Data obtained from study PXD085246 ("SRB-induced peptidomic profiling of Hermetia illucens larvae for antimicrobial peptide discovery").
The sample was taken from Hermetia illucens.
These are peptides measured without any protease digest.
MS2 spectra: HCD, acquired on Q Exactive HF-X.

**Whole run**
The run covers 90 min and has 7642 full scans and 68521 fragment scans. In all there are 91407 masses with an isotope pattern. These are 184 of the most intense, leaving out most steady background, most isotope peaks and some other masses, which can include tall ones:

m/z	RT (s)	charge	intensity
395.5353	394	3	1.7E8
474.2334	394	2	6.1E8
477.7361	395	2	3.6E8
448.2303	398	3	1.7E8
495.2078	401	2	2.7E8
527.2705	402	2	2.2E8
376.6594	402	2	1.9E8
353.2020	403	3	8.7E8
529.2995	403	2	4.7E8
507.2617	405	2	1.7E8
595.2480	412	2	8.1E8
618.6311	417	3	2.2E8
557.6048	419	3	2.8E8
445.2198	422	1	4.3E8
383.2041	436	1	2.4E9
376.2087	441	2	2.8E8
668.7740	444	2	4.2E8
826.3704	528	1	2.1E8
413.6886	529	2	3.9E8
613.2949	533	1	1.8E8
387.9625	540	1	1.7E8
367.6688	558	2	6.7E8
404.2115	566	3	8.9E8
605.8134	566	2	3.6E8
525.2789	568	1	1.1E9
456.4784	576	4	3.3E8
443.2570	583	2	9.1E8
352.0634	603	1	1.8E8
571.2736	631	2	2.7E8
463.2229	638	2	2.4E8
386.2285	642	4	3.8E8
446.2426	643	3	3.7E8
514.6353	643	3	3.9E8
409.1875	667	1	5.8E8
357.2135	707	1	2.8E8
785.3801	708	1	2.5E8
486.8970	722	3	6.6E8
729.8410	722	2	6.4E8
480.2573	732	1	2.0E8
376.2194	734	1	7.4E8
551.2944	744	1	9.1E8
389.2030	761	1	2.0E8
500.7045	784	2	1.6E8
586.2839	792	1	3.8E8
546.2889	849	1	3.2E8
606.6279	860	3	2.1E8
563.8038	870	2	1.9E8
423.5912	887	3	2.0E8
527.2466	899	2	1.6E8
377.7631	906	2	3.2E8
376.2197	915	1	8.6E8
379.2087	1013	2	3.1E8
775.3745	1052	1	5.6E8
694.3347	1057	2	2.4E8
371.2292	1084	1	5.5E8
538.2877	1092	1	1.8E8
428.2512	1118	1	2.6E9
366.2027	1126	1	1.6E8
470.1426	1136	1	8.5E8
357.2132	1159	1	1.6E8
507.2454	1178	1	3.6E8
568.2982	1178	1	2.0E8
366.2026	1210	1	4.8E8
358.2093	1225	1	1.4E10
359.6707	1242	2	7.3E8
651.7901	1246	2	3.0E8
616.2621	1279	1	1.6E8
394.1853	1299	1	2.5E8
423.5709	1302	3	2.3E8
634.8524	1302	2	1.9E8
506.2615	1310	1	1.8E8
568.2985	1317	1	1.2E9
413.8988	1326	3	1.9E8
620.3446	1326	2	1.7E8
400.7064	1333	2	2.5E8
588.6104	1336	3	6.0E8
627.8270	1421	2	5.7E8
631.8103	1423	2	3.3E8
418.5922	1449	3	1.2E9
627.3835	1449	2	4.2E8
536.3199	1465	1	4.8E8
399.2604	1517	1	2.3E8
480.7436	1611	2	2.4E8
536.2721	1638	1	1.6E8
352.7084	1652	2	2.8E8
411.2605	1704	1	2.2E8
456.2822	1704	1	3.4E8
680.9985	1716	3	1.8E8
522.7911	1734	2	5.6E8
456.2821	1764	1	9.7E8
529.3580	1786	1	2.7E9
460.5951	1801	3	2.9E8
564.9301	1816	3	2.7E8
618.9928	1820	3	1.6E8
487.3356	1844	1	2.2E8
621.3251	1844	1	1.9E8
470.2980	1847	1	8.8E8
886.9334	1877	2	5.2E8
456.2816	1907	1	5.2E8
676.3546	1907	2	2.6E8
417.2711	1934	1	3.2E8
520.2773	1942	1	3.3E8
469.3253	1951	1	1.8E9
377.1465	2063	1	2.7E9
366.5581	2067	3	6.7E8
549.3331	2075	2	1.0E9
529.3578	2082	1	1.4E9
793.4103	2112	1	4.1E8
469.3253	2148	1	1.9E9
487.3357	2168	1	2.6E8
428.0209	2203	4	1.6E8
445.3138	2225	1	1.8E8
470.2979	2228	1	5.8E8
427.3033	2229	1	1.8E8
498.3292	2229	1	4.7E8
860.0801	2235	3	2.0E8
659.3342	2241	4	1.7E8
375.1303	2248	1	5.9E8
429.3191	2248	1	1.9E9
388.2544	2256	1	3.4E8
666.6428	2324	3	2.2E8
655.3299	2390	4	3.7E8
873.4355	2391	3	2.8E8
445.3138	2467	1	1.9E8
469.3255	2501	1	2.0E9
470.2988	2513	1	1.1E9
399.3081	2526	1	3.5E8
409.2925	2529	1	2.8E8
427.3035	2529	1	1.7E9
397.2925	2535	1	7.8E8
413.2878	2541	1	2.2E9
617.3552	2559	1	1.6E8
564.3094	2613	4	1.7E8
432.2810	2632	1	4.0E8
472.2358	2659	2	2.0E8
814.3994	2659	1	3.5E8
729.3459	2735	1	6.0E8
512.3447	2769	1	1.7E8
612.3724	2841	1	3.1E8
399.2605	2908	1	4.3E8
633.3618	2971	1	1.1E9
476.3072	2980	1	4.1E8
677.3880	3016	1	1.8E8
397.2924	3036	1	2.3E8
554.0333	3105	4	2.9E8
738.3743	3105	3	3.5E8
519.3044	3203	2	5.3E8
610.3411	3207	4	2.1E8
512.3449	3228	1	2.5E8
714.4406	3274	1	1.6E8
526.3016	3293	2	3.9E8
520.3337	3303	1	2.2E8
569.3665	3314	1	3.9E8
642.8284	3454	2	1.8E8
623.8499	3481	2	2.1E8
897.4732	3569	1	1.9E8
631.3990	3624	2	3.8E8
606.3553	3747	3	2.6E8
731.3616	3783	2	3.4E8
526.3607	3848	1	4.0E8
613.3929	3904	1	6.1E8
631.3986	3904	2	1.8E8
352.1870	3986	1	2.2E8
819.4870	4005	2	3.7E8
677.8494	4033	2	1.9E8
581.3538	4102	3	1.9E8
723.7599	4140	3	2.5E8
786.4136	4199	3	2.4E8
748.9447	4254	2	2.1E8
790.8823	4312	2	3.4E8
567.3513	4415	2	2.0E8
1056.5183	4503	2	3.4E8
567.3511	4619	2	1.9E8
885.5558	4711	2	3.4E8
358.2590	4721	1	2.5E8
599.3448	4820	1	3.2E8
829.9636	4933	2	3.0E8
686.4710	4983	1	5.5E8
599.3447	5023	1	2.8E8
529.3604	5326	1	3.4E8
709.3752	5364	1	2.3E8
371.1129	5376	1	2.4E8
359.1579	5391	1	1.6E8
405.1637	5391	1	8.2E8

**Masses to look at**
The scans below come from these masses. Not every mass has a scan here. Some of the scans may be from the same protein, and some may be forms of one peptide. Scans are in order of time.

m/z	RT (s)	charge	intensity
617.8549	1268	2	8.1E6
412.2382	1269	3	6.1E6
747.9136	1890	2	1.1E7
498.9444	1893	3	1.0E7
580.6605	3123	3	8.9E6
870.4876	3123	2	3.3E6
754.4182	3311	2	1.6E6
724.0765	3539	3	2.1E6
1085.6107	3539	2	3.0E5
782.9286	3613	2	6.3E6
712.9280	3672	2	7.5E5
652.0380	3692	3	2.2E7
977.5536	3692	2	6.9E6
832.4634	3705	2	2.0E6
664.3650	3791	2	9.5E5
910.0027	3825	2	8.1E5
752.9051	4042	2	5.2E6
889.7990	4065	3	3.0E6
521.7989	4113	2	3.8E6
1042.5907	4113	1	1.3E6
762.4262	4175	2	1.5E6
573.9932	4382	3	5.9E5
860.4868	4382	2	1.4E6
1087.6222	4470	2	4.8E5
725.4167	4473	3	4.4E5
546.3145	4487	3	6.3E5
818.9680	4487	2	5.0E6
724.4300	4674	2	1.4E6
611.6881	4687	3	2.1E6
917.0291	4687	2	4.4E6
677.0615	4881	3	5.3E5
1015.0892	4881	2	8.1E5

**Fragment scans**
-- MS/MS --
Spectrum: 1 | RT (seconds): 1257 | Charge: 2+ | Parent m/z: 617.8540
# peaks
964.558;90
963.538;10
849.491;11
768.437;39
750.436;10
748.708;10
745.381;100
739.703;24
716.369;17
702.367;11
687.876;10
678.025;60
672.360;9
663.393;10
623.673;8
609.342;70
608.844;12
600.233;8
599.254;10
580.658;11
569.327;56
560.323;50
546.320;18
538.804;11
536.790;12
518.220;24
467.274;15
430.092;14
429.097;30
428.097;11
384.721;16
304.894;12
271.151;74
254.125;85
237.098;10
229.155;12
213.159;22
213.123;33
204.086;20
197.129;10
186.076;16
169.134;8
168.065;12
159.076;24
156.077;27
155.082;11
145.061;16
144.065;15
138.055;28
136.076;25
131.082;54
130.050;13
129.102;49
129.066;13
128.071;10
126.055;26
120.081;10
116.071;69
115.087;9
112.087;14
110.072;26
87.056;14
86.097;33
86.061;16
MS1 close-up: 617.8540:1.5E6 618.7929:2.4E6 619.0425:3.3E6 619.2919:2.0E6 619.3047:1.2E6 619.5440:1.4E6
Likeliest peptide: NRPVPVSVNRP
Conf.: 0.99
From: Uncharacterized protein (HERILL_LOCUS8684, A0A7R8URU7)
Assignments: 116.071: y1 +P; 768.437: y7; 384.721: y7^2+; 964.558: y9 +PV; 271.151: b2 +NR; 467.274: b4 +PV; 663.393: b6 +PV; 849.491: b8 +SV; 963.538: b9 +N; 560.323: b10^2+ +R; 254.125: b2-17; 546.320: b5-18; 87.056: a1; 608.844: p-18^2+; 609.342: p-17^2+; 112.087: Imm-R-17

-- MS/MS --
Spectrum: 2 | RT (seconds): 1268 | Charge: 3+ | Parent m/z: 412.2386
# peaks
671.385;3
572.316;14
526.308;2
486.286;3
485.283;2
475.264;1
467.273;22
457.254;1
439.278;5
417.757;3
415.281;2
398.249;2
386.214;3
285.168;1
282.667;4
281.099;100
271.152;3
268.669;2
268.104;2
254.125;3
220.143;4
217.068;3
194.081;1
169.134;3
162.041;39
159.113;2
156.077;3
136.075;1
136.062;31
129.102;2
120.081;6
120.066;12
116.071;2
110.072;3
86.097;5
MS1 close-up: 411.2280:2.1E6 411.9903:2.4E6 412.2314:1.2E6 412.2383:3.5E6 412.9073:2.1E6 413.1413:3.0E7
Same neutral mass as scan 1, at another charge and at about the same time. Shared peaks include that scan's b2, b4 and y1.
Likeliest peptide: NRPVPVSVNRP
Conf.: 0.99
From: Uncharacterized protein (HERILL_LOCUS8684, A0A7R8URU7)
Assignments: 116.071: y1 +P; 386.214: y3 +NR; 485.283: y4 +V; 572.316: y5 +S; 671.385: y6 +V; 271.152: b2 +NR; 467.273: b4 +PV; 282.667: b5^2+ +P; 254.125: b2-17; 439.278: a4

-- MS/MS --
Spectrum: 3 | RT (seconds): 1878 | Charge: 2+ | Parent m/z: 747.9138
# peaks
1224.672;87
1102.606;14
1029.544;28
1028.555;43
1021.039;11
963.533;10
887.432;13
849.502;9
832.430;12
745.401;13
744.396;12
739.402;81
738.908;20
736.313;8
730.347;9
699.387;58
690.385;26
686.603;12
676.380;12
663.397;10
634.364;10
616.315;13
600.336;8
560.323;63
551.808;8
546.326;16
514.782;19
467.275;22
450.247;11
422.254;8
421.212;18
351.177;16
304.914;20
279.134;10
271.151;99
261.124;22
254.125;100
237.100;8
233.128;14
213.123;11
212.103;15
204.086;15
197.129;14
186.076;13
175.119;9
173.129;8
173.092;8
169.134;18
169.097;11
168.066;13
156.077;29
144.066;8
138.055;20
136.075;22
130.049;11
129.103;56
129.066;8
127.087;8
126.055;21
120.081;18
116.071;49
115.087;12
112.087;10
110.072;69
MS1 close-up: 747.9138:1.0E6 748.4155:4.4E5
Compared with scan 2, this peptide measures about 260.12 Da heavier. The peaks in common include that scan's b2, b4 and y1. Shifted by that mass: scan 2's y4 to 745.401 (y6 here), y5 to 832.430 (y7 here).
Likeliest peptide: NRPVPVSVNRPYP
Conf.: 0.99
From: Uncharacterized protein (HERILL_LOCUS8684, A0A7R8URU7)
Assignments: 116.071: y1 +P; 279.134: y2 +Y; 745.401: y6; 832.430: y7 +S; 1028.555: y9 +PV; 514.782: y9^2+; 1224.672: y11 +PV; 271.151: b2 +NR; 467.275: b4 +PV; 663.397: b6 +PV; 849.502: b8 +SV; 963.533: b9 +N; 560.323: b10^2+ +R; 690.385: b12^2+ +PY; 261.124: y2-18; 254.125: b2-17; 351.177: b3-17; 450.247: b4-17; 1102.606: b10-17; 551.808: b10-17^2+; 600.336: b11-17^2+; 738.908: p-18^2+; 739.402: p-17^2+; 169.134: int PV-28; 197.129: int PV; 112.087: Imm-R-17; 136.075: Imm-Y

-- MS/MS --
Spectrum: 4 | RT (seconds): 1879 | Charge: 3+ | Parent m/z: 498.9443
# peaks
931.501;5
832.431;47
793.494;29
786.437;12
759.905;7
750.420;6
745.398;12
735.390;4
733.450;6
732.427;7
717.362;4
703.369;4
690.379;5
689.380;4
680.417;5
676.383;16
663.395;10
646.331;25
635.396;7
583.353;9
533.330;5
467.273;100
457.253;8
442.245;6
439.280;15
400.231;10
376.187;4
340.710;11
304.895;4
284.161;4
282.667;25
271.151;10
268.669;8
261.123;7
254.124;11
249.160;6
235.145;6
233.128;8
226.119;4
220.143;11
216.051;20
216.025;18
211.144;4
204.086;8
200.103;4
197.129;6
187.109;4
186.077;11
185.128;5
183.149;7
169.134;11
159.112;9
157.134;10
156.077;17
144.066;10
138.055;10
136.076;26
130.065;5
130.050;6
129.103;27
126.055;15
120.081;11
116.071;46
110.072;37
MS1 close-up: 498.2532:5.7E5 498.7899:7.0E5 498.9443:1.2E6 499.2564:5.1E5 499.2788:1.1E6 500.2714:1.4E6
Same neutral mass as scan 3, at another charge and at about the same time. The peaks in common include scan 3's b2, b4, b6, b12^2+, y1, y6 and y7.
Likeliest peptide: NRPVPVSVNRPYP
Conf.: 0.99
From: Uncharacterized protein (HERILL_LOCUS8684, A0A7R8URU7)
Assignments: 116.071: y1 +P; 376.187: y3 +PY; 646.331: y5 +NR; 745.398: y6 +V; 832.431: y7 +S; 931.501: y8 +V; 271.151: b2 +NR; 467.273: b4 +PV; 282.667: b5^2+ +P; 663.395: b6 +V; 750.420: b7 +S; 690.379: b12^2+; 261.123: y2-18; 457.253: y8-18^2+; 254.124: b2-17; 439.280: a4; 635.396: a6; 159.112: int VS-28; 169.134: int PV-28; 187.109: int VS; 197.129: int PV; 284.161: int PVS; 136.076: Imm-Y

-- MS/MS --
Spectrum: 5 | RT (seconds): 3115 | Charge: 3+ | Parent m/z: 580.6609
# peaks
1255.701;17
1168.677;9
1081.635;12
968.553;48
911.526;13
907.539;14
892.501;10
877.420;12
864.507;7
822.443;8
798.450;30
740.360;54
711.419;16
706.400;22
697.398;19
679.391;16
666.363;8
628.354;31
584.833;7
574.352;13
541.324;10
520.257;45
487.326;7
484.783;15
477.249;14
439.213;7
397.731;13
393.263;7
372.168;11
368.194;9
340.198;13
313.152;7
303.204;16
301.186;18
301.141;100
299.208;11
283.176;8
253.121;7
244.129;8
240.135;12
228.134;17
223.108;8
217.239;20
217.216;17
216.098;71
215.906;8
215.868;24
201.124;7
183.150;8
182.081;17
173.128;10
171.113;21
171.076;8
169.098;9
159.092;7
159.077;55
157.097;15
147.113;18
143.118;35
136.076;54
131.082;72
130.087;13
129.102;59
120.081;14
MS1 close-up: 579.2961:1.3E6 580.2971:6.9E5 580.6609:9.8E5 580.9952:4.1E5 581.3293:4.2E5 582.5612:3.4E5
Likeliest peptide: SAGLGVSSLGLSHSAIGVK
Conf.: 0.99
From: Uncharacterized protein (HERILL_LOCUS8684, A0A7R8URU7)
Assignments: 147.113: y1 +K; 303.204: y3 +GV; 487.326: y5 +AI; 574.352: y6 +S; 711.419: y7 +H; 798.450: y8 +S; 911.526: y9 +L; 968.553: y10 +G; 484.783: y10^2+; 1081.635: y11 +L; 541.324: y11^2+; 1168.677: y12 +S; 584.833: y12^2+; 1255.701: y13 +S; 628.354: y13^2+; 706.400: y15^2+ +GV; 159.077: b2 +SA; 216.098: b3 +G; 129.102: y1-18; 130.087: y1-17; 697.398: y15-18^2+; 368.194: b5-18; 131.082: a2; 143.118: int GL-28; 157.097: int GV; 171.113: int GL; 173.128: int SL-28; 201.124: int SL; 228.134: int GLG; 244.129: int GVS

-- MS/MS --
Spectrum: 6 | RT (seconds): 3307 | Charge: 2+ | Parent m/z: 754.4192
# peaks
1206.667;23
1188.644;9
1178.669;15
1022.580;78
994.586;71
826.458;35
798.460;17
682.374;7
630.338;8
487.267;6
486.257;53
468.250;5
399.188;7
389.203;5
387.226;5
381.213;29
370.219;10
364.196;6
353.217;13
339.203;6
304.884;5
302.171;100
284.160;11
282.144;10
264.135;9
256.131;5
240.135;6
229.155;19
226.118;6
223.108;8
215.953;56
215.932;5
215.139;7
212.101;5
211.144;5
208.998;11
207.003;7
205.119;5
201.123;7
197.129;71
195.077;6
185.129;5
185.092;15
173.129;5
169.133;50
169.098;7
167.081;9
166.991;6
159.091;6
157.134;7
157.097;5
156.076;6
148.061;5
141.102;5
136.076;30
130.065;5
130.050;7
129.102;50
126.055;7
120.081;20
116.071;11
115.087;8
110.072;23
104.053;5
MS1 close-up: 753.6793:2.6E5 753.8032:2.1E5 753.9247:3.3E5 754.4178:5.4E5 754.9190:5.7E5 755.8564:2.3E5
Likeliest peptide: VNRPYPVPVPSPVS
Conf.: 0.99
From: Uncharacterized protein (HERILL_LOCUS8684, A0A7R8URU7)
Assignments: 205.119: y2 +VS; 302.171: y3 +P; 389.203: y4 +S; 486.257: y5 +P; 682.374: y7 +PV; 370.219: b3 +VNR; 630.338: b5 +PY; 826.458: b7 +PV; 1022.580: b9 +PV; 1206.667: b11 +PS; 284.160: y3-18; 468.250: y5-18; 1188.644: b11-18; 798.460: a7; 994.586: a9; 1178.669: a11; 264.135: int PSP-18; 282.144: int PSP; 381.213: int PVPS; 136.076: Imm-Y

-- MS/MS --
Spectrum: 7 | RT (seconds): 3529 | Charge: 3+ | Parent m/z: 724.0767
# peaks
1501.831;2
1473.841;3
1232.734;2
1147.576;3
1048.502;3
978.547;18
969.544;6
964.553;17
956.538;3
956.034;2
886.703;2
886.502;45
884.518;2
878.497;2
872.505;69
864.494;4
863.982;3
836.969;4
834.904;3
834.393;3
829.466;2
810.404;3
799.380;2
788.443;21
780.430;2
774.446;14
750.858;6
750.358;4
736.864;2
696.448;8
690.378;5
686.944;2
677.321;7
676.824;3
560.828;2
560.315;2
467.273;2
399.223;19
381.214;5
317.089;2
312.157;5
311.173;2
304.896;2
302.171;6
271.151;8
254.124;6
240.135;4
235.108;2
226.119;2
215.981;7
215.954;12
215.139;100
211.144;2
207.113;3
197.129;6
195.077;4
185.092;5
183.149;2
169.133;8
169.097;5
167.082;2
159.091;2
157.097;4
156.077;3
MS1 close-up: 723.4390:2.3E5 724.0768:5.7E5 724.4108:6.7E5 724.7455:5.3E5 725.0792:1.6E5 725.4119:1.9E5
Against scan 3, this peptide measures about 675.40 Da heavier. The peaks in common include scan 3's b2, b4 and b12^2+.
Likeliest peptide: NRPVPVSVNRPYPVPVPSPV
Conf.: 0.90
From: Uncharacterized protein (HERILL_LOCUS8684, A0A7R8URU7)
Assignments: 215.139: y2 +PV; 302.171: y3 +S; 399.223: y4 +P; 271.151: b2 +NR; 467.273: b4 +PV; 690.378: b12^2+; 788.443: b14^2+ +PV; 836.969: b15^2+ +P; 886.502: b16^2+ +V; 978.547: b18^2+ +PS; 197.129: y2-18; 381.214: y4-18; 254.124: b2-17; 969.544: b18-18^2+; 157.097: int PS-28; 167.082: int PS-18; 185.092: int PS

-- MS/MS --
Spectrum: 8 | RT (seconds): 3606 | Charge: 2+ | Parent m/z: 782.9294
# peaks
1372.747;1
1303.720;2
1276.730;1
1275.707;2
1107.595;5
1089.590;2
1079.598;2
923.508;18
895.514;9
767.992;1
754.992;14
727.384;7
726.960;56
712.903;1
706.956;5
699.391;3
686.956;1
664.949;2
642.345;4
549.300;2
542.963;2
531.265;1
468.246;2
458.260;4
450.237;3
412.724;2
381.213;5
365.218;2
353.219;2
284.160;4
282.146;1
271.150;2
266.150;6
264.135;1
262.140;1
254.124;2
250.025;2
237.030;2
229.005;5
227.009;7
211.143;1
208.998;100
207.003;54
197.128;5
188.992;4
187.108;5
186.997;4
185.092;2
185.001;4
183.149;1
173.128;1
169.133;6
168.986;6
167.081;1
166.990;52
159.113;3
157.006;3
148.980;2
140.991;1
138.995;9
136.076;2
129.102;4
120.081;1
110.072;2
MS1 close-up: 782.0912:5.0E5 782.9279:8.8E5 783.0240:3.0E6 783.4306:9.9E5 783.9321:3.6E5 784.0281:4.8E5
Likeliest peptide: NRPYPVPVPSPVSVG
Conf.: 0.90
From: Uncharacterized protein (HERILL_LOCUS8684, A0A7R8URU7)
Assignments: 262.140: y3 +SVG; 458.260: y5 +PV; 642.345: y7 +PS; 271.150: b2 +NR; 531.265: b4 +PY; 727.384: b6 +PV; 412.724: b7^2+ +P; 923.508: b8 +V; 1107.595: b10 +PS; 1303.720: b12 +PV; 254.124: b2-17; 1089.590: b10-18; 1372.747: b13-18; 699.391: a6; 895.514: a8; 1079.598: a10; 136.076: Imm-Y

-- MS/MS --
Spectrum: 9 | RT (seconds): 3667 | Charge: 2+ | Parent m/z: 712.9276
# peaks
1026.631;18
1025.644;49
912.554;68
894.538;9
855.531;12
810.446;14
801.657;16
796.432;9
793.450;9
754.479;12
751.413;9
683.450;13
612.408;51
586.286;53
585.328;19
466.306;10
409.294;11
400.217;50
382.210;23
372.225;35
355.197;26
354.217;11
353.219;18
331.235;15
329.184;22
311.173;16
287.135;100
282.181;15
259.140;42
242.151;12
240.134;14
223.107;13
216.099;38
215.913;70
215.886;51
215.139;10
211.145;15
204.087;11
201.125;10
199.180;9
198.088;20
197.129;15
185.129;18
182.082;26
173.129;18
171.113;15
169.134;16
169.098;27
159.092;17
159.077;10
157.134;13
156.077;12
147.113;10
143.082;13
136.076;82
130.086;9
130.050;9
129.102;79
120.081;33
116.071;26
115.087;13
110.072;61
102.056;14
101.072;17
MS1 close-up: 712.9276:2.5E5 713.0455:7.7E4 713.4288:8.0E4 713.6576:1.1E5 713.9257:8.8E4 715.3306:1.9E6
Likeliest peptide: ASGAIIGTAAPALALK
Conf.: 0.99
From: Uncharacterized protein (HERILL_LOCUS8684, A0A7R8URU7)
Assignments: 147.113: y1 +K; 331.235: y3 +AL; 612.408: y6 +PAL; 683.450: y7 +A; 754.479: y8 +A; 855.531: y9 +T; 912.554: y10 +G; 1025.644: y11 +I; 159.077: b2 +AS; 216.099: b3 +G; 287.135: b4 +A; 400.217: b5 +I; 129.102: y1-18; 130.086: y1-17; 894.538: y10-18; 198.088: b3-18; 382.210: b5-18; 259.140: a4; 372.225: a5; 240.134: int AAP; 242.151: int GAI; 282.181: int PAL; 311.173: int AAPA; 329.184: int SGAI; 353.219: int APAL; 466.306: int PALAL

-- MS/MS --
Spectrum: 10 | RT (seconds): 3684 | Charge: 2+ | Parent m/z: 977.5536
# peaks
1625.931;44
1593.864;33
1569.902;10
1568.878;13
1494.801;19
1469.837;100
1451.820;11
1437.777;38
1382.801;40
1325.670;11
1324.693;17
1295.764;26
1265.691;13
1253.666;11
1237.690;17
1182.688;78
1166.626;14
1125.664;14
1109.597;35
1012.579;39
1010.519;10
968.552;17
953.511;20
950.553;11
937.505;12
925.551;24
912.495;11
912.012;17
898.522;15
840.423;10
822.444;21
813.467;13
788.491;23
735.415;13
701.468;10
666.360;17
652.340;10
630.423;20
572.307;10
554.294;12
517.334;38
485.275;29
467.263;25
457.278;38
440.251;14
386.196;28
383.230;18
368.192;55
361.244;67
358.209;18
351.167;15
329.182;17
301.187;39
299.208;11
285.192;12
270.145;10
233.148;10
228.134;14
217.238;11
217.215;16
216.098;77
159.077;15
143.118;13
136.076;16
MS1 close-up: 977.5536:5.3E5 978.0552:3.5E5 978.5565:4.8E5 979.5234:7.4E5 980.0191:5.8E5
Compared with scan 5, this peptide measures about 214.13 Da heavier. Shared peaks include scan 5's b2 and b3. Moved by the same mass: scan 5's y1 to 361.244 (y3 here), y3 to 517.334 (y5 here), y5 to 701.468 (y7 here), y6 to 788.491 (y8 here), y7 to 925.551 (y9 here).
Likeliest peptide: SAGLGVSSLGLSHSAIGVKTL
Conf.: 0.99
From: Uncharacterized protein (HERILL_LOCUS8684, A0A7R8URU7)
Assignments: 233.148: y2 +TL; 361.244: y3 +K; 517.334: y5 +GV; 630.423: y6 +I; 701.468: y7 +A; 788.491: y8 +S; 925.551: y9 +H; 1012.579: y10 +S; 1125.664: y11 +L; 1182.688: y12 +G; 1295.764: y13 +L; 1382.801: y14 +S; 1469.837: y15 +S; 735.415: y15^2+; 1568.878: y16 +V; 1625.931: y17 +G; 813.467: y17^2+; 898.522: y19^2+ +GL; 159.077: b2 +SA; 216.098: b3 +G; 329.182: b4 +L; 386.196: b5 +G; 485.275: b6 +V; 572.307: b7 +S; 1166.626: b13; 1253.666: b14 +S; 1324.693: b15 +A; 1437.777: b16 +I; 1494.801: b17 +G; 1593.864: b18 +V; 912.012: b20^2+ +KT; 1451.820: y15-18; 368.192: b5-18; 467.263: b6-18; 554.294: b7-18; 301.187: a4; 358.209: a5; 457.278: a6; 968.552: p-18^2+; 228.134: int GLG; 285.192: int GVK

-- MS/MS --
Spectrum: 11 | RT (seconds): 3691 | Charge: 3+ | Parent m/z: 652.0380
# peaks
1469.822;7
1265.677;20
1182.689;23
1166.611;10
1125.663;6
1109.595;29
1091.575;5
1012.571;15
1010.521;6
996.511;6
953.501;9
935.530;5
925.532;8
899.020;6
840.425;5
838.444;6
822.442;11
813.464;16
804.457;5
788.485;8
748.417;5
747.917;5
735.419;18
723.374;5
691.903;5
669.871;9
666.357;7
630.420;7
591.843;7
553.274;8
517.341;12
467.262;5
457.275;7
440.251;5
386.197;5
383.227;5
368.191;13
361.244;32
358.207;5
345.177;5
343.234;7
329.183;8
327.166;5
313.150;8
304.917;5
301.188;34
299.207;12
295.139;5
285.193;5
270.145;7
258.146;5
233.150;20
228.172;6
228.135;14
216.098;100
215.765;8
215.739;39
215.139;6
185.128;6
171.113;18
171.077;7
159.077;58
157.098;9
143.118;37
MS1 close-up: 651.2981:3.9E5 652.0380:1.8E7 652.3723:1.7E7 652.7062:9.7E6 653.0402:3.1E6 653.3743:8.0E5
Same neutral mass as scan 10, in a different charge state and at about the same time. Recurring here: that scan's y8, y9, y10, y11, y12, y15, y15^2+ and y17^2+.
Likeliest peptide: SAGLGVSSLGLSHSAIGVKTL
Conf.: 0.99
From: Uncharacterized protein (HERILL_LOCUS8684, A0A7R8URU7)
Assignments: 233.150: y2 +TL; 361.244: y3 +K; 517.341: y5 +GV; 630.420: y6 +I; 788.485: y8 +SA; 925.532: y9 +H; 1012.571: y10 +S; 1125.663: y11 +L; 1182.689: y12 +G; 591.843: y12^2+; 691.903: y14^2+ +SL; 1469.822: y15 +S; 735.419: y15^2+; 813.464: y17^2+ +GV; 159.077: b2 +SA; 216.098: b3 +G; 329.183: b4 +L; 386.197: b5 +G; 1166.611: b13; 215.139: y2-18; 343.234: y3-18; 804.457: y17-18^2+; 368.191: b5-18; 467.262: b6-18; 301.188: a4; 358.207: a5; 143.118: int GL-28; 157.098: int GV; 171.113: int GL; 185.128: int AI; 228.135: int GLG; 228.172: int VK; 258.146: int SLG; 285.193: int GVK; 345.177: int SSLG

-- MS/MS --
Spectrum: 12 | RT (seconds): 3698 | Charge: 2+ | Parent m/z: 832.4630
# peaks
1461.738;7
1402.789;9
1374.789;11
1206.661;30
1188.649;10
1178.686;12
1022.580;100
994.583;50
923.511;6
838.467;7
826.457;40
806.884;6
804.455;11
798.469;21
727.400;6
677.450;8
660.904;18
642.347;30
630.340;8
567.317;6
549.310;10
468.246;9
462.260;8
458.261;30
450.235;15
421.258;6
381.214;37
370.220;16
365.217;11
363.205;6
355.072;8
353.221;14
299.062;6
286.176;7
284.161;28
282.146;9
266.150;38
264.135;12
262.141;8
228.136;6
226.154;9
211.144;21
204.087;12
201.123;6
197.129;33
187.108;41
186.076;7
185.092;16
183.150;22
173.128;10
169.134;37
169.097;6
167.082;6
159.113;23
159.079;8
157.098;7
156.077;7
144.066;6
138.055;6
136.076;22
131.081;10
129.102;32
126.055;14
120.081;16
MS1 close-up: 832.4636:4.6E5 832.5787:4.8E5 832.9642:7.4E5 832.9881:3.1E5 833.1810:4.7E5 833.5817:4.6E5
Relative to scan 8, this peptide measures about 99.07 Da heavier. The peaks in common include that scan's y3, y5 and y7. Moved by the same mass, divided by the ion's charge: scan 8's b2 to 370.220 (b3 here), b4 to 630.340 (b5 here), b6 to 826.457 (b7 here), b7^2+ to 462.260 (b8^2+ here), b8 to 1022.580 (b9 here).
Likeliest peptide: VNRPYPVPVPSPVSVG
Conf.: 0.99
From: Uncharacterized protein (HERILL_LOCUS8684, A0A7R8URU7)
Assignments: 262.141: y3 +SVG; 458.261: y5 +PV; 642.347: y7 +PS; 838.467: y9 +PV; 370.220: b3 +VNR; 630.340: b5 +PY; 826.457: b7 +PV; 923.511: b8 +P; 462.260: b8^2+; 1022.580: b9 +V; 1206.661: b11 +PS; 1402.789: b13 +PV; 157.098: y2-18; 1188.649: b11-18; 798.469: a7; 994.583: a9; 1374.789: a13; 264.135: int PSP-18; 266.150: int VPS-18; 282.146: int PSP; 284.161: int VPS; 286.176: int VSV; 381.214: int PVPS; 468.246: int PSPVS; 567.317: int PSPVSV; 136.076: Imm-Y

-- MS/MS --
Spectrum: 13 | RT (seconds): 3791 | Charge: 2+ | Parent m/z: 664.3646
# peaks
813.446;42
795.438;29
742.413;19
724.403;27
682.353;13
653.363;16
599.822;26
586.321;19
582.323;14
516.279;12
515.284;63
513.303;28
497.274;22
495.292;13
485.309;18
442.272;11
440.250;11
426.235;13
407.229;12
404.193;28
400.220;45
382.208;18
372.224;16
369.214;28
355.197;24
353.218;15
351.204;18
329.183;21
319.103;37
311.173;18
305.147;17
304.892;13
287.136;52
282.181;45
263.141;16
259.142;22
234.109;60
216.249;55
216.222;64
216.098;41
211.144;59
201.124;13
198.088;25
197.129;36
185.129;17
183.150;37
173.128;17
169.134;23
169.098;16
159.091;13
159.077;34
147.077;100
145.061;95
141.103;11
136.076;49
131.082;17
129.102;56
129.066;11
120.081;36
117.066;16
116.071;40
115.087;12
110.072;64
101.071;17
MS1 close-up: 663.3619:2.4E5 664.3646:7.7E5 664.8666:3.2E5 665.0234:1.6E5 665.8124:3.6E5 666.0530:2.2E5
Likeliest peptide: ASGALLGTAAPLASGA
Conf.: 0.99
From: Uncharacterized protein (HERILL_LOCUS8684, A0A7R8URU7)
Assignments: 147.077: y2 +GA; 234.109: y3 +S; 305.147: y4 +A; 515.284: y6 +PL; 586.321: y7 +A; 159.077: b2 +AS; 216.098: b3 +G; 287.136: b4 +A; 400.220: b5 +L; 513.303: b6 +L; 742.413: b9 +GTA; 813.446: b10 +A; 129.066: y2-18; 497.274: y6-18; 198.088: b3-18; 382.208: b5-18; 495.292: b6-18; 653.363: b8-18; 724.403: b9-18; 795.438: b10-18; 131.082: a2; 259.142: a4; 372.224: a5; 485.309: a6; 282.181: int APL; 329.183: int SGAL; 353.218: int AAPL; 369.214: int PLAS; 426.235: int PLASG

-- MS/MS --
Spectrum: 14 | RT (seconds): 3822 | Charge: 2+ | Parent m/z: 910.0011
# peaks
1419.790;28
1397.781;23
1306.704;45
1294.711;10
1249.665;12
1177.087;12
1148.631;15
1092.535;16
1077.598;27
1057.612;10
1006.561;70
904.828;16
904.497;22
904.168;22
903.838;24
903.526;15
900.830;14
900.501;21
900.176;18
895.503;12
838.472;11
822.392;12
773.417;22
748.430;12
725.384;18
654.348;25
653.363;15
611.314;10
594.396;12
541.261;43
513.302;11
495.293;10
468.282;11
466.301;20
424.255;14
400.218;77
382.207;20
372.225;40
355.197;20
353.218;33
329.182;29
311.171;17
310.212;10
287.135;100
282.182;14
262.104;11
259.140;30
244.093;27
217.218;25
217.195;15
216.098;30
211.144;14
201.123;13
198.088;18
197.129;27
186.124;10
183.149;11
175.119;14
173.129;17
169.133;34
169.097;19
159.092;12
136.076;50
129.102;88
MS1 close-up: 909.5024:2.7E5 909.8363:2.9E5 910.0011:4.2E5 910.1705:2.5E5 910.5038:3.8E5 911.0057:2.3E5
Compared with scan 9, this peptide measures about 394.15 Da heavier. Shared peaks include that scan's b3, b4 and b5. Moved by the same mass: scan 9's y1 to 541.261 (y5 here), y3 to 725.384 (y7 here), y6 to 1006.561 (y10 here), y7 to 1077.598 (y11 here), y8 to 1148.631 (y12 here).
Likeliest peptide: ASGAIIGTAAPALALKGSSY
Conf.: 0.99
From: Uncharacterized protein (HERILL_LOCUS8684, A0A7R8URU7)
Assignments: 541.261: y5; 654.348: y6 +L; 725.384: y7 +A; 838.472: y8 +L; 1006.561: y10 +PA; 1077.598: y11 +A; 1148.631: y12 +A; 1249.665: y13 +T; 1306.704: y14 +G; 1419.790: y15 +I; 216.098: b3 +ASG; 287.135: b4 +A; 400.218: b5 +I; 513.302: b6 +I; 198.088: b3-18; 382.207: b5-18; 495.293: b6-18; 653.363: b8-18; 259.140: a4; 372.225: a5; 169.097: int AP; 186.124: int KG; 282.182: int PAL; 311.171: int AAPA; 329.182: int SGAI; 353.218: int APAL; 466.301: int PALAL; 594.396: int PALALK; 136.076: Imm-Y

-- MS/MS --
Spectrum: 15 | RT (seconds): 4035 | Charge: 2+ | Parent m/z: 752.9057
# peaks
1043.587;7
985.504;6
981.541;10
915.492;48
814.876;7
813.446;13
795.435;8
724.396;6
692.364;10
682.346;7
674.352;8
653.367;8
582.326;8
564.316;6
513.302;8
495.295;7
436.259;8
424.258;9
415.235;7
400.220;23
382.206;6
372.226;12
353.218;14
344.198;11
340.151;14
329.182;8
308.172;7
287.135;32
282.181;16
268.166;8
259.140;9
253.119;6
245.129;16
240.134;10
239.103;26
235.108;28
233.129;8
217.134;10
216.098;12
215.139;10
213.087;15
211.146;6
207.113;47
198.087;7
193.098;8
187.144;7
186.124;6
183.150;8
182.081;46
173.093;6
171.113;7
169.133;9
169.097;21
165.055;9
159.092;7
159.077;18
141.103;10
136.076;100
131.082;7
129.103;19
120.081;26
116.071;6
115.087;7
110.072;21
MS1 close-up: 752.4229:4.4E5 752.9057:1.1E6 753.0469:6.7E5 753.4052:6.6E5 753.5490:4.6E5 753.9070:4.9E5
Likeliest peptide: ASGAIIGTAAPALATGY
Conf.: 0.99
From: Uncharacterized protein (HERILL_LOCUS8684, A0A7R8URU7)
Assignments: 182.081: y1 +Y; 239.103: y2 +G; 340.151: y3 +T; 692.364: y7; 159.077: b2 +AS; 216.098: b3 +G; 287.135: b4 +A; 400.220: b5 +I; 513.302: b6 +I; 813.446: b10; 981.541: b12 +PA; 674.352: y7-18; 198.087: b3-18; 382.206: b5-18; 495.295: b6-18; 653.367: b8-18; 724.396: b9-18; 795.435: b10-18; 131.082: a2; 259.140: a4; 372.226: a5; 141.103: int AP-28; 169.097: int AP; 171.113: int IG; 173.093: int TA; 240.134: int AAP; 282.181: int PAL; 329.182: int SGAI; 353.218: int APAL; 136.076: Imm-Y

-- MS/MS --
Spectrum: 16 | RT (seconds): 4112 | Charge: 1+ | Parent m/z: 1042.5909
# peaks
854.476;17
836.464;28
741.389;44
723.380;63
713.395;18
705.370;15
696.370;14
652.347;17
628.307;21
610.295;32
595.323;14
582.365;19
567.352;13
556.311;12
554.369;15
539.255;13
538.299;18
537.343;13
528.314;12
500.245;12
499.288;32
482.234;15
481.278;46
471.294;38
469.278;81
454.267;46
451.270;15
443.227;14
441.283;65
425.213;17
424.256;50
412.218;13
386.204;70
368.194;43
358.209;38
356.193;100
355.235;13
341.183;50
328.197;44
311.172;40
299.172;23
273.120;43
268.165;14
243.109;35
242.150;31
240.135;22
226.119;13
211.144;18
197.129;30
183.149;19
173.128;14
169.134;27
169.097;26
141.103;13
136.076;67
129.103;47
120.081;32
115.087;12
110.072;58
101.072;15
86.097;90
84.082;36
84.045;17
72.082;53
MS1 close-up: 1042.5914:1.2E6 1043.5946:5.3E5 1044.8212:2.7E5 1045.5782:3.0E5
Likeliest peptide: GSGALLGGGALLG
Conf.: 0.95
From: Uncharacterized protein (HERILL_LOCUS8684, A0A7R8URU7)
Assignments: 273.120: b4; 386.204: b5 +L; 499.288: b6 +L; 556.311: b7 +G; 741.389: b10 +GGA; 854.476: b11 +L; 355.235: y4-18; 481.278: b6-18; 538.299: b7-18; 595.323: b8-18; 652.347: b9-18; 723.380: b10-18; 836.464: b11-18; 358.209: a5; 471.294: a6; 528.314: a7; 713.395: a10; 242.150: int GAL; 243.109: int GGGA; 299.172: int GGAL; 86.097: Imm-L/I

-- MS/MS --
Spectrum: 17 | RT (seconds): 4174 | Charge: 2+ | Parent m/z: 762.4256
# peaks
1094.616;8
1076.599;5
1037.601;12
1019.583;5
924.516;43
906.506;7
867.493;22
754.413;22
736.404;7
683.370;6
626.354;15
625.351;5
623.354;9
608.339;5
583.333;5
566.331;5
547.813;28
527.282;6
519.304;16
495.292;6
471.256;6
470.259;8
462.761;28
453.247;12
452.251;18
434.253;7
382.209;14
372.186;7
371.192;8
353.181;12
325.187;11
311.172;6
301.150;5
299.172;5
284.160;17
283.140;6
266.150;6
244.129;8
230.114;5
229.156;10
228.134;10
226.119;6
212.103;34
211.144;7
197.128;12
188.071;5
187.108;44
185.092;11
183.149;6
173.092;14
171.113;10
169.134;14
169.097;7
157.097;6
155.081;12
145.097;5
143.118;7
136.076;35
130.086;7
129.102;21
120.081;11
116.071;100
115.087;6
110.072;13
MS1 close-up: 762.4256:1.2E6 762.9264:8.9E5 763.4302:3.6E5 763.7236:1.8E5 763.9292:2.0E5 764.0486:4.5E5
Likeliest peptide: SPVSVGVGAIGLGATAAP
Conf.: 0.99
From: Uncharacterized protein (HERILL_LOCUS8684, A0A7R8URU7)
Assignments: 116.071: y1 +P; 187.108: y2 +A; 185.092: b2 +SP; 284.160: b3 +V; 371.192: b4 +S; 470.259: b5 +V; 527.282: b6 +G; 626.354: b7 +V; 683.370: b8 +G; 754.413: b9 +A; 867.493: b10 +I; 924.516: b11 +G; 1037.601: b12 +L; 1094.616: b13 +G; 169.097: y2-18; 266.150: b3-18; 353.181: b4-18; 452.251: b5-18; 608.339: b7-18; 736.404: b9-18; 906.506: b11-18; 1019.583: b12-18; 1076.599: b13-18; 157.097: a2; 143.118: int IG-28; 145.097: int AT-28; 155.081: int AT-18; 169.134: int PV-28; 171.113: int IG; 173.092: int AT; 197.128: int PV; 212.103: int GAT-18; 226.119: int SVG-18; 228.134: int VGA; 230.114: int GAT; 244.129: int SVG; 299.172: int GAIG; 301.150: int GATA

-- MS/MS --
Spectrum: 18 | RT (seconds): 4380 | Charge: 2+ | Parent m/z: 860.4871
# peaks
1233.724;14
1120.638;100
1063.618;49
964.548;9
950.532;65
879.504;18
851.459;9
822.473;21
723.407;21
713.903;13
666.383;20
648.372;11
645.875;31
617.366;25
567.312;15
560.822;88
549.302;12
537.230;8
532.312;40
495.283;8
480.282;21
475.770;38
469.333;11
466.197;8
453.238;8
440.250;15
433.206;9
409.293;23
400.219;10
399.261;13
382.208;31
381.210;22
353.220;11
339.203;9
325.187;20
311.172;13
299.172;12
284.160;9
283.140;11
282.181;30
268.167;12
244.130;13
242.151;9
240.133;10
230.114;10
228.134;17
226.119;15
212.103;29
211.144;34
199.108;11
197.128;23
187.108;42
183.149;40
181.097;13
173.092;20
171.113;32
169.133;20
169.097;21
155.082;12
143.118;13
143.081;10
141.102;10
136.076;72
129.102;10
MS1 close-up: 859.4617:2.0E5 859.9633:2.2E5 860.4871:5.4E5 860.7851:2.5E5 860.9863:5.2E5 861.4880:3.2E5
Compared with scan 17, this peptide measures about 196.12 Da heavier. Recurring here: that scan's y2. Shifted by that mass: that scan's b2 to 381.210 (b4 here), b3 to 480.282 (b5 here), b4 to 567.312 (b6 here), b5 to 666.383 (b7 here), b6 to 723.407 (b8 here).
Likeliest peptide: VPSPVSVGVGAIGLGATAAP
Conf.: 0.95
From: Uncharacterized protein (HERILL_LOCUS8684, A0A7R8URU7)
Assignments: 187.108: y2 +AP; 197.128: b2 +VP; 284.160: b3 +S; 381.210: b4 +P; 480.282: b5 +V; 567.312: b6 +S; 666.383: b7 +V; 723.407: b8 +G; 822.473: b9 +V; 950.532: b11 +GA; 1063.618: b12 +I; 1120.638: b13 +G; 1233.724: b14 +L; 169.097: y2-18; 240.133: y3-18; 549.302: b6-18; 648.372: b7-18; 169.133: a2; 353.220: a4; 212.103: int GAT-18; 226.119: int SVG-18; 228.134: int VGA; 230.114: int GAT; 242.151: int GAI; 244.130: int SVG; 299.172: int GAIG; 440.250: int PVSVG

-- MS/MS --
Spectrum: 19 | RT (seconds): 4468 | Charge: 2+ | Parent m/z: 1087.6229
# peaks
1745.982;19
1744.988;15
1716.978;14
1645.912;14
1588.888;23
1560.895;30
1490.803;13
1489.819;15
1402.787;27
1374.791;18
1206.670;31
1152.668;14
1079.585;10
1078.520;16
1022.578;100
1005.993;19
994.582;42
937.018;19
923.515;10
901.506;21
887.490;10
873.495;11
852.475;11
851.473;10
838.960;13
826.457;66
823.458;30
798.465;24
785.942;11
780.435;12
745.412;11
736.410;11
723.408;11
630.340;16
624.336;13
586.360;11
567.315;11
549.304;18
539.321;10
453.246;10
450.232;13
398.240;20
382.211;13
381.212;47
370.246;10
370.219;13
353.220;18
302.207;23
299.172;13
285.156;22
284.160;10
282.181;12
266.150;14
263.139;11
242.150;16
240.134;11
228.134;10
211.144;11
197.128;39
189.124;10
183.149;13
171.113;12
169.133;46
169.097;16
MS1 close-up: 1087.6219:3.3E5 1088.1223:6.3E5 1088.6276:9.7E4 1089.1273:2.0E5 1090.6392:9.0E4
Compared with scan 12, this peptide measures about 510.32 Da heavier. Recurring here: scan 12's b3, b5, b7, b8, b9, b11 and b13. Shifted by that mass: scan 12's y7 to 1152.668 (y13 here).
Likeliest peptide: VNRPYPVPVPSPVSVGVGAIGL
Conf.: 0.99
From: Uncharacterized protein (HERILL_LOCUS8684, A0A7R8URU7)
Assignments: 189.124: y2 +GL; 302.207: y3 +I; 586.360: y7; 1152.668: y13; 370.219: b3 +VNR; 630.340: b5 +PY; 826.457: b7 +PV; 923.515: b8 +P; 1022.578: b9 +V; 1206.670: b11 +PS; 1402.787: b13 +PV; 1489.819: b14 +S; 745.412: b14^2+; 1588.888: b15 +V; 1645.912: b16 +G; 823.458: b16^2+; 1744.988: b17 +V; 901.506: b18^2+ +G; 937.018: b19^2+ +A; 171.113: y2-18; 736.410: b14-18^2+; 785.942: b15-18^2+; 798.465: a7; 994.582: a9; 1374.791: a13; 1560.895: a15; 1716.978: a17; 169.133: int PV-28; 197.128: int PV; 228.134: int VGA; 242.150: int GAI; 266.150: int VPS-18; 284.160: int VPS; 285.156: int GVGA; 299.172: int GAIG; 381.212: int PVPS; 539.321: int PVSVGV; 567.315: int PSPVSV; 1745.982: b17 iso1

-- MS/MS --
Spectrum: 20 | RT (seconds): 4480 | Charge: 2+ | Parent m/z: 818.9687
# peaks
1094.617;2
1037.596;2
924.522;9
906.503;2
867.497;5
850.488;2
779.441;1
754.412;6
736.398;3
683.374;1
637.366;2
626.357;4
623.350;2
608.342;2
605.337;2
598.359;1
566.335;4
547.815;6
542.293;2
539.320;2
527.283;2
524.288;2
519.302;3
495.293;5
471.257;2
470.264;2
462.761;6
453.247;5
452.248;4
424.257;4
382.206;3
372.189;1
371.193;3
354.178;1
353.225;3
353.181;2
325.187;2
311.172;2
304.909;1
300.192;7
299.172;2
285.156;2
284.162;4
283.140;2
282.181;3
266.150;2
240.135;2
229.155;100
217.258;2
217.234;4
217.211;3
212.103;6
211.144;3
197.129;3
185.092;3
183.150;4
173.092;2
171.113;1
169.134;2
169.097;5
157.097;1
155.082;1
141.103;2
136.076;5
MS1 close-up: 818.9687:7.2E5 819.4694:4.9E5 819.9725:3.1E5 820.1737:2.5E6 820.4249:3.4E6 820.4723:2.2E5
Relative to scan 17, this peptide measures about 113.09 Da heavier. Shared peaks include scan 17's b6, b7, b8, b9, b10, b11, b12 and b13. Moved by the same mass: that scan's y1 to 229.155 (y2 here), y2 to 300.192 (y3 here).
Likeliest peptide: SPVSVGVGAIGLGATAAPL
Conf.: 0.99
From: Uncharacterized protein (HERILL_LOCUS8684, A0A7R8URU7)
Assignments: 229.155: y2 +PL; 300.192: y3 +A; 185.092: b2 +SP; 284.162: b3 +V; 371.193: b4 +S; 470.264: b5 +V; 527.283: b6 +G; 626.357: b7 +V; 683.374: b8 +G; 754.412: b9 +A; 867.497: b10 +I; 924.522: b11 +G; 1037.596: b12 +L; 1094.617: b13 +G; 211.144: y2-18; 282.181: y3-18; 266.150: b3-18; 353.181: b4-18; 452.248: b5-18; 608.342: b7-18; 736.398: b9-18; 906.503: b11-18; 157.097: a2; 598.359: a7; 141.103: int AP-28; 155.082: int AT-18; 169.097: int AP; 169.134: int PV-28; 171.113: int IG; 173.092: int AT; 197.129: int PV; 240.135: int AAP; 285.156: int GVGA; 299.172: int GAIG; 539.320: int PVSVGV

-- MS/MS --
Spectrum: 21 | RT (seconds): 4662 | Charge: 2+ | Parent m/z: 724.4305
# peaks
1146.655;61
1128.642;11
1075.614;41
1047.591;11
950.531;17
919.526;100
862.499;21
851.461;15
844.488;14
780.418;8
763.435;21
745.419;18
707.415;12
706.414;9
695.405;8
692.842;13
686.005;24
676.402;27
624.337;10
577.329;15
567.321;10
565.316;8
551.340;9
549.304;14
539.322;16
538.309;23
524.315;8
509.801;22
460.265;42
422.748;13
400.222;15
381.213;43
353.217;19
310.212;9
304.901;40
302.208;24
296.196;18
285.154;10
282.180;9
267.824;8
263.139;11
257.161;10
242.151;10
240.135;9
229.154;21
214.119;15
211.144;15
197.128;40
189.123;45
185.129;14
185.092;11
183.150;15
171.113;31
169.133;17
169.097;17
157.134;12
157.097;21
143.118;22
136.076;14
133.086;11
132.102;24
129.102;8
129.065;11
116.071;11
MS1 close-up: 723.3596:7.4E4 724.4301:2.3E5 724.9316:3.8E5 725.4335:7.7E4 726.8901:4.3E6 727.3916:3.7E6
Against scan 19, this peptide measures about 726.38 Da lighter. Shared peaks include that scan's y2 and y3. Moved by the same mass: scan 19's b8 to 197.128 (b2 here), b9 to 296.196 (b3 here), b13 to 676.402 (b7 here), b14 to 763.435 (b8 here), b15 to 862.499 (b9 here).
Likeliest peptide: VPVPSPVSVGVGAIGL
Conf.: 0.98
From: Uncharacterized protein (HERILL_LOCUS8684, A0A7R8URU7)
Assignments: 132.102: y1 +L; 189.123: y2 +G; 302.208: y3 +I; 197.128: b2 +VP; 296.196: b3 +V; 577.329: b6 +PSP; 676.402: b7 +V; 763.435: b8 +S; 862.499: b9 +V; 919.526: b10 +G; 1075.614: b12 +VG; 1146.655: b13 +A; 171.113: y2-18; 745.419: b8-18; 844.488: b9-18; 1128.642: b13-18; 169.133: a2; 129.065: int GA; 129.102: int VG-28; 157.097: int VG; 157.134: int AI-28; 185.092: int PS; 185.129: int AI; 214.119: int GVG; 242.151: int GAI; 285.154: int GVGA; 381.213: int PVPS; 539.322: int PVSVGV

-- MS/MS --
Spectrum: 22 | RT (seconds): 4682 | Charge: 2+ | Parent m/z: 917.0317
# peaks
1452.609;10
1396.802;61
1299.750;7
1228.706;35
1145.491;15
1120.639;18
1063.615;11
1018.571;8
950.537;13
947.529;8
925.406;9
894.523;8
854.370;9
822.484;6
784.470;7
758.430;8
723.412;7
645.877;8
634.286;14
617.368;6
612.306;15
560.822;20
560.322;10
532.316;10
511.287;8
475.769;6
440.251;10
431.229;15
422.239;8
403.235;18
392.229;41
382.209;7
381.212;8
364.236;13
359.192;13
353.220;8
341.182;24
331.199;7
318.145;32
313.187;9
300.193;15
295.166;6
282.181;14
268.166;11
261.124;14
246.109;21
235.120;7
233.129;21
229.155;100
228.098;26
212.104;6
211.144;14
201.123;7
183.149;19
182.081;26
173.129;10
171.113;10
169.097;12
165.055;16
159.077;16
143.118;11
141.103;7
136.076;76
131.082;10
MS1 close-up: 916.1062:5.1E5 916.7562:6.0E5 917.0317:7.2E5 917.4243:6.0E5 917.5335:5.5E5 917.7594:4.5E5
Relative to scan 18, this peptide measures about 113.09 Da heavier. Shared peaks include scan 18's b4, b8, b9, b11, b12 and b13. Shifted by that mass: scan 18's y2 to 300.193 (y3 here).
Likeliest peptide: VPSPVSVGVGAIGLGATAAPL
Conf.: 0.90
From: Uncharacterized protein (HERILL_LOCUS8684, A0A7R8URU7)
Assignments: 229.155: y2 +PL; 300.193: y3 +A; 381.212: b4; 723.412: b8; 822.484: b9 +V; 950.537: b11 +GA; 1063.615: b12 +I; 1120.639: b13 +G; 211.144: y2-18; 282.181: y3-18; 353.220: y4-18

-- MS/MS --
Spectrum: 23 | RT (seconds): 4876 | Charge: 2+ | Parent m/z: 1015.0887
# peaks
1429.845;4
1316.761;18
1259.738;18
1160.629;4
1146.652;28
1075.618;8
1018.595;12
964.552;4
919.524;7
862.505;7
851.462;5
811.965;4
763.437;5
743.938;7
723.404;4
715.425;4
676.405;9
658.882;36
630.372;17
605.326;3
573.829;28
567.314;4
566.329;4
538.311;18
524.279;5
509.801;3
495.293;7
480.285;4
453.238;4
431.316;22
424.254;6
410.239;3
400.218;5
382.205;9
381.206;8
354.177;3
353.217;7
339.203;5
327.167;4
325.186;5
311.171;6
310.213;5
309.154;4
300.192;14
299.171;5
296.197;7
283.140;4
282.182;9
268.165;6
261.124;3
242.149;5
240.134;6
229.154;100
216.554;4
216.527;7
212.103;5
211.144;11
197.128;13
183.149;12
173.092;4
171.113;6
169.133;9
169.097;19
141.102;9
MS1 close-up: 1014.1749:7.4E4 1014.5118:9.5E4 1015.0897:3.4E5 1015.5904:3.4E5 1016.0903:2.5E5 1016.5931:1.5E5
Against scan 22, the neutral mass is about 196.11 Da heavier. Recurring here: scan 22's y2 and y3. Shifted by that mass: scan 22's b8 to 919.524 (b10 here), b9 to 1018.595 (b11 here), b11 to 1146.652 (b13 here), b12 to 1259.738 (b14 here), b13 to 1316.761 (b15 here).
Likeliest peptide: VPVPSPVSVGVGAIGLGATAAPL
Conf.: 0.98
From: Uncharacterized protein (HERILL_LOCUS8684, A0A7R8URU7)
Assignments: 229.154: y2 +PL; 300.192: y3 +A; 197.128: b2 +VP; 296.197: b3 +V; 480.285: b5 +PS; 676.405: b7 +PV; 763.437: b8 +S; 862.505: b9 +V; 919.524: b10 +G; 1018.595: b11 +V; 1075.618: b12 +G; 1146.652: b13 +A; 1259.738: b14 +I; 1316.761: b15 +G; 1429.845: b16 +L; 211.144: y2-18; 282.182: y3-18; 353.217: y4-18; 169.133: a2; 141.102: int AP-28; 169.097: int AP; 171.113: int IG; 173.092: int AT; 240.134: int AAP; 242.149: int GAI; 299.171: int GAIG; 567.314: int PSPVSV

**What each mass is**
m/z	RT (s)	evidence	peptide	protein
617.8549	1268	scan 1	NRPVPVSVNRP	Uncharacterized protein (A0A7R8URU7)
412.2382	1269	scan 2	NRPVPVSVNRP	Uncharacterized protein (A0A7R8URU7)
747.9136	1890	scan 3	NRPVPVSVNRPYP	Uncharacterized protein (A0A7R8URU7)
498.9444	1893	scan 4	NRPVPVSVNRPYP	Uncharacterized protein (A0A7R8URU7)
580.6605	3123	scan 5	SAGLGVSSLGLSHSAIGVK	Uncharacterized protein (A0A7R8URU7)
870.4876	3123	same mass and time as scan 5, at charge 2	SAGLGVSSLGLSHSAIGVK	Uncharacterized protein (A0A7R8URU7)
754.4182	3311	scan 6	VNRPYPVPVPSPVS	Uncharacterized protein (A0A7R8URU7)
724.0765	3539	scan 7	NRPVPVSVNRPYPVPVPSPV	Uncharacterized protein (A0A7R8URU7)
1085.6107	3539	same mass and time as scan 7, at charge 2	NRPVPVSVNRPYPVPVPSPV	Uncharacterized protein (A0A7R8URU7)
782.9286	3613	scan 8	NRPYPVPVPSPVSVG	Uncharacterized protein (A0A7R8URU7)
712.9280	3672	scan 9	ASGAIIGTAAPALALK	Uncharacterized protein (A0A7R8URU7)
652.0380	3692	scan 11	SAGLGVSSLGLSHSAIGVKTL	Uncharacterized protein (A0A7R8URU7)
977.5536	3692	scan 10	SAGLGVSSLGLSHSAIGVKTL	Uncharacterized protein (A0A7R8URU7)
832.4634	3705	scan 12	VNRPYPVPVPSPVSVG	Uncharacterized protein (A0A7R8URU7)
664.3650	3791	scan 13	ASGALLGTAAPLASGA	Uncharacterized protein (A0A7R8URU7)
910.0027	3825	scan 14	ASGAIIGTAAPALALKGSSY	Uncharacterized protein (A0A7R8URU7)
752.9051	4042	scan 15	ASGAIIGTAAPALATGY	Uncharacterized protein (A0A7R8URU7)
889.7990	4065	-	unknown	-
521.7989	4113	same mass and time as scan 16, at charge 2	GSGALLGGGALLG	Uncharacterized protein (A0A7R8URU7)
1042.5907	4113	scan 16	GSGALLGGGALLG	Uncharacterized protein (A0A7R8URU7)
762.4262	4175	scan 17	SPVSVGVGAIGLGATAAP	Uncharacterized protein (A0A7R8URU7)
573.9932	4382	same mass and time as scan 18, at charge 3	VPSPVSVGVGAIGLGATAAP	Uncharacterized protein (A0A7R8URU7)
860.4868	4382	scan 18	VPSPVSVGVGAIGLGATAAP	Uncharacterized protein (A0A7R8URU7)
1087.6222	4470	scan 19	VNRPYPVPVPSPVSVGVGAIGL	Uncharacterized protein (A0A7R8URU7)
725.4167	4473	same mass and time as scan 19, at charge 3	VNRPYPVPVPSPVSVGVGAIGL	Uncharacterized protein (A0A7R8URU7)
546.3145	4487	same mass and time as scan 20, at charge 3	SPVSVGVGAIGLGATAAPL	Uncharacterized protein (A0A7R8URU7)
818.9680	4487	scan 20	SPVSVGVGAIGLGATAAPL	Uncharacterized protein (A0A7R8URU7)
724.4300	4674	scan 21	VPVPSPVSVGVGAIGL	Uncharacterized protein (A0A7R8URU7)
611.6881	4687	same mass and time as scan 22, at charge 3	VPSPVSVGVGAIGLGATAAPL	Uncharacterized protein (A0A7R8URU7)
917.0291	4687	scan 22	VPSPVSVGVGAIGLGATAAPL	Uncharacterized protein (A0A7R8URU7)
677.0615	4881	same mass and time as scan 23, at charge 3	VPVPSPVSVGVGAIGLGATAAPL	Uncharacterized protein (A0A7R8URU7)
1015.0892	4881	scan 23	VPVPSPVSVGVGAIGLGATAAPL	Uncharacterized protein (A0A7R8URU7)

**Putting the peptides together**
- Scans 1, 2, 3, 4, 5, 6, 7, 8, 9, 10, 11, 12, 13, 14, 15, 16, 17, 18, 19, 20, 21, 22 and 23: 20 peptides of Uncharacterized protein (HERILL_LOCUS8684, A0A7R8URU7). These scans cover residues 380-415, 458-470, 476-507 and 522-559 of its 577 residues.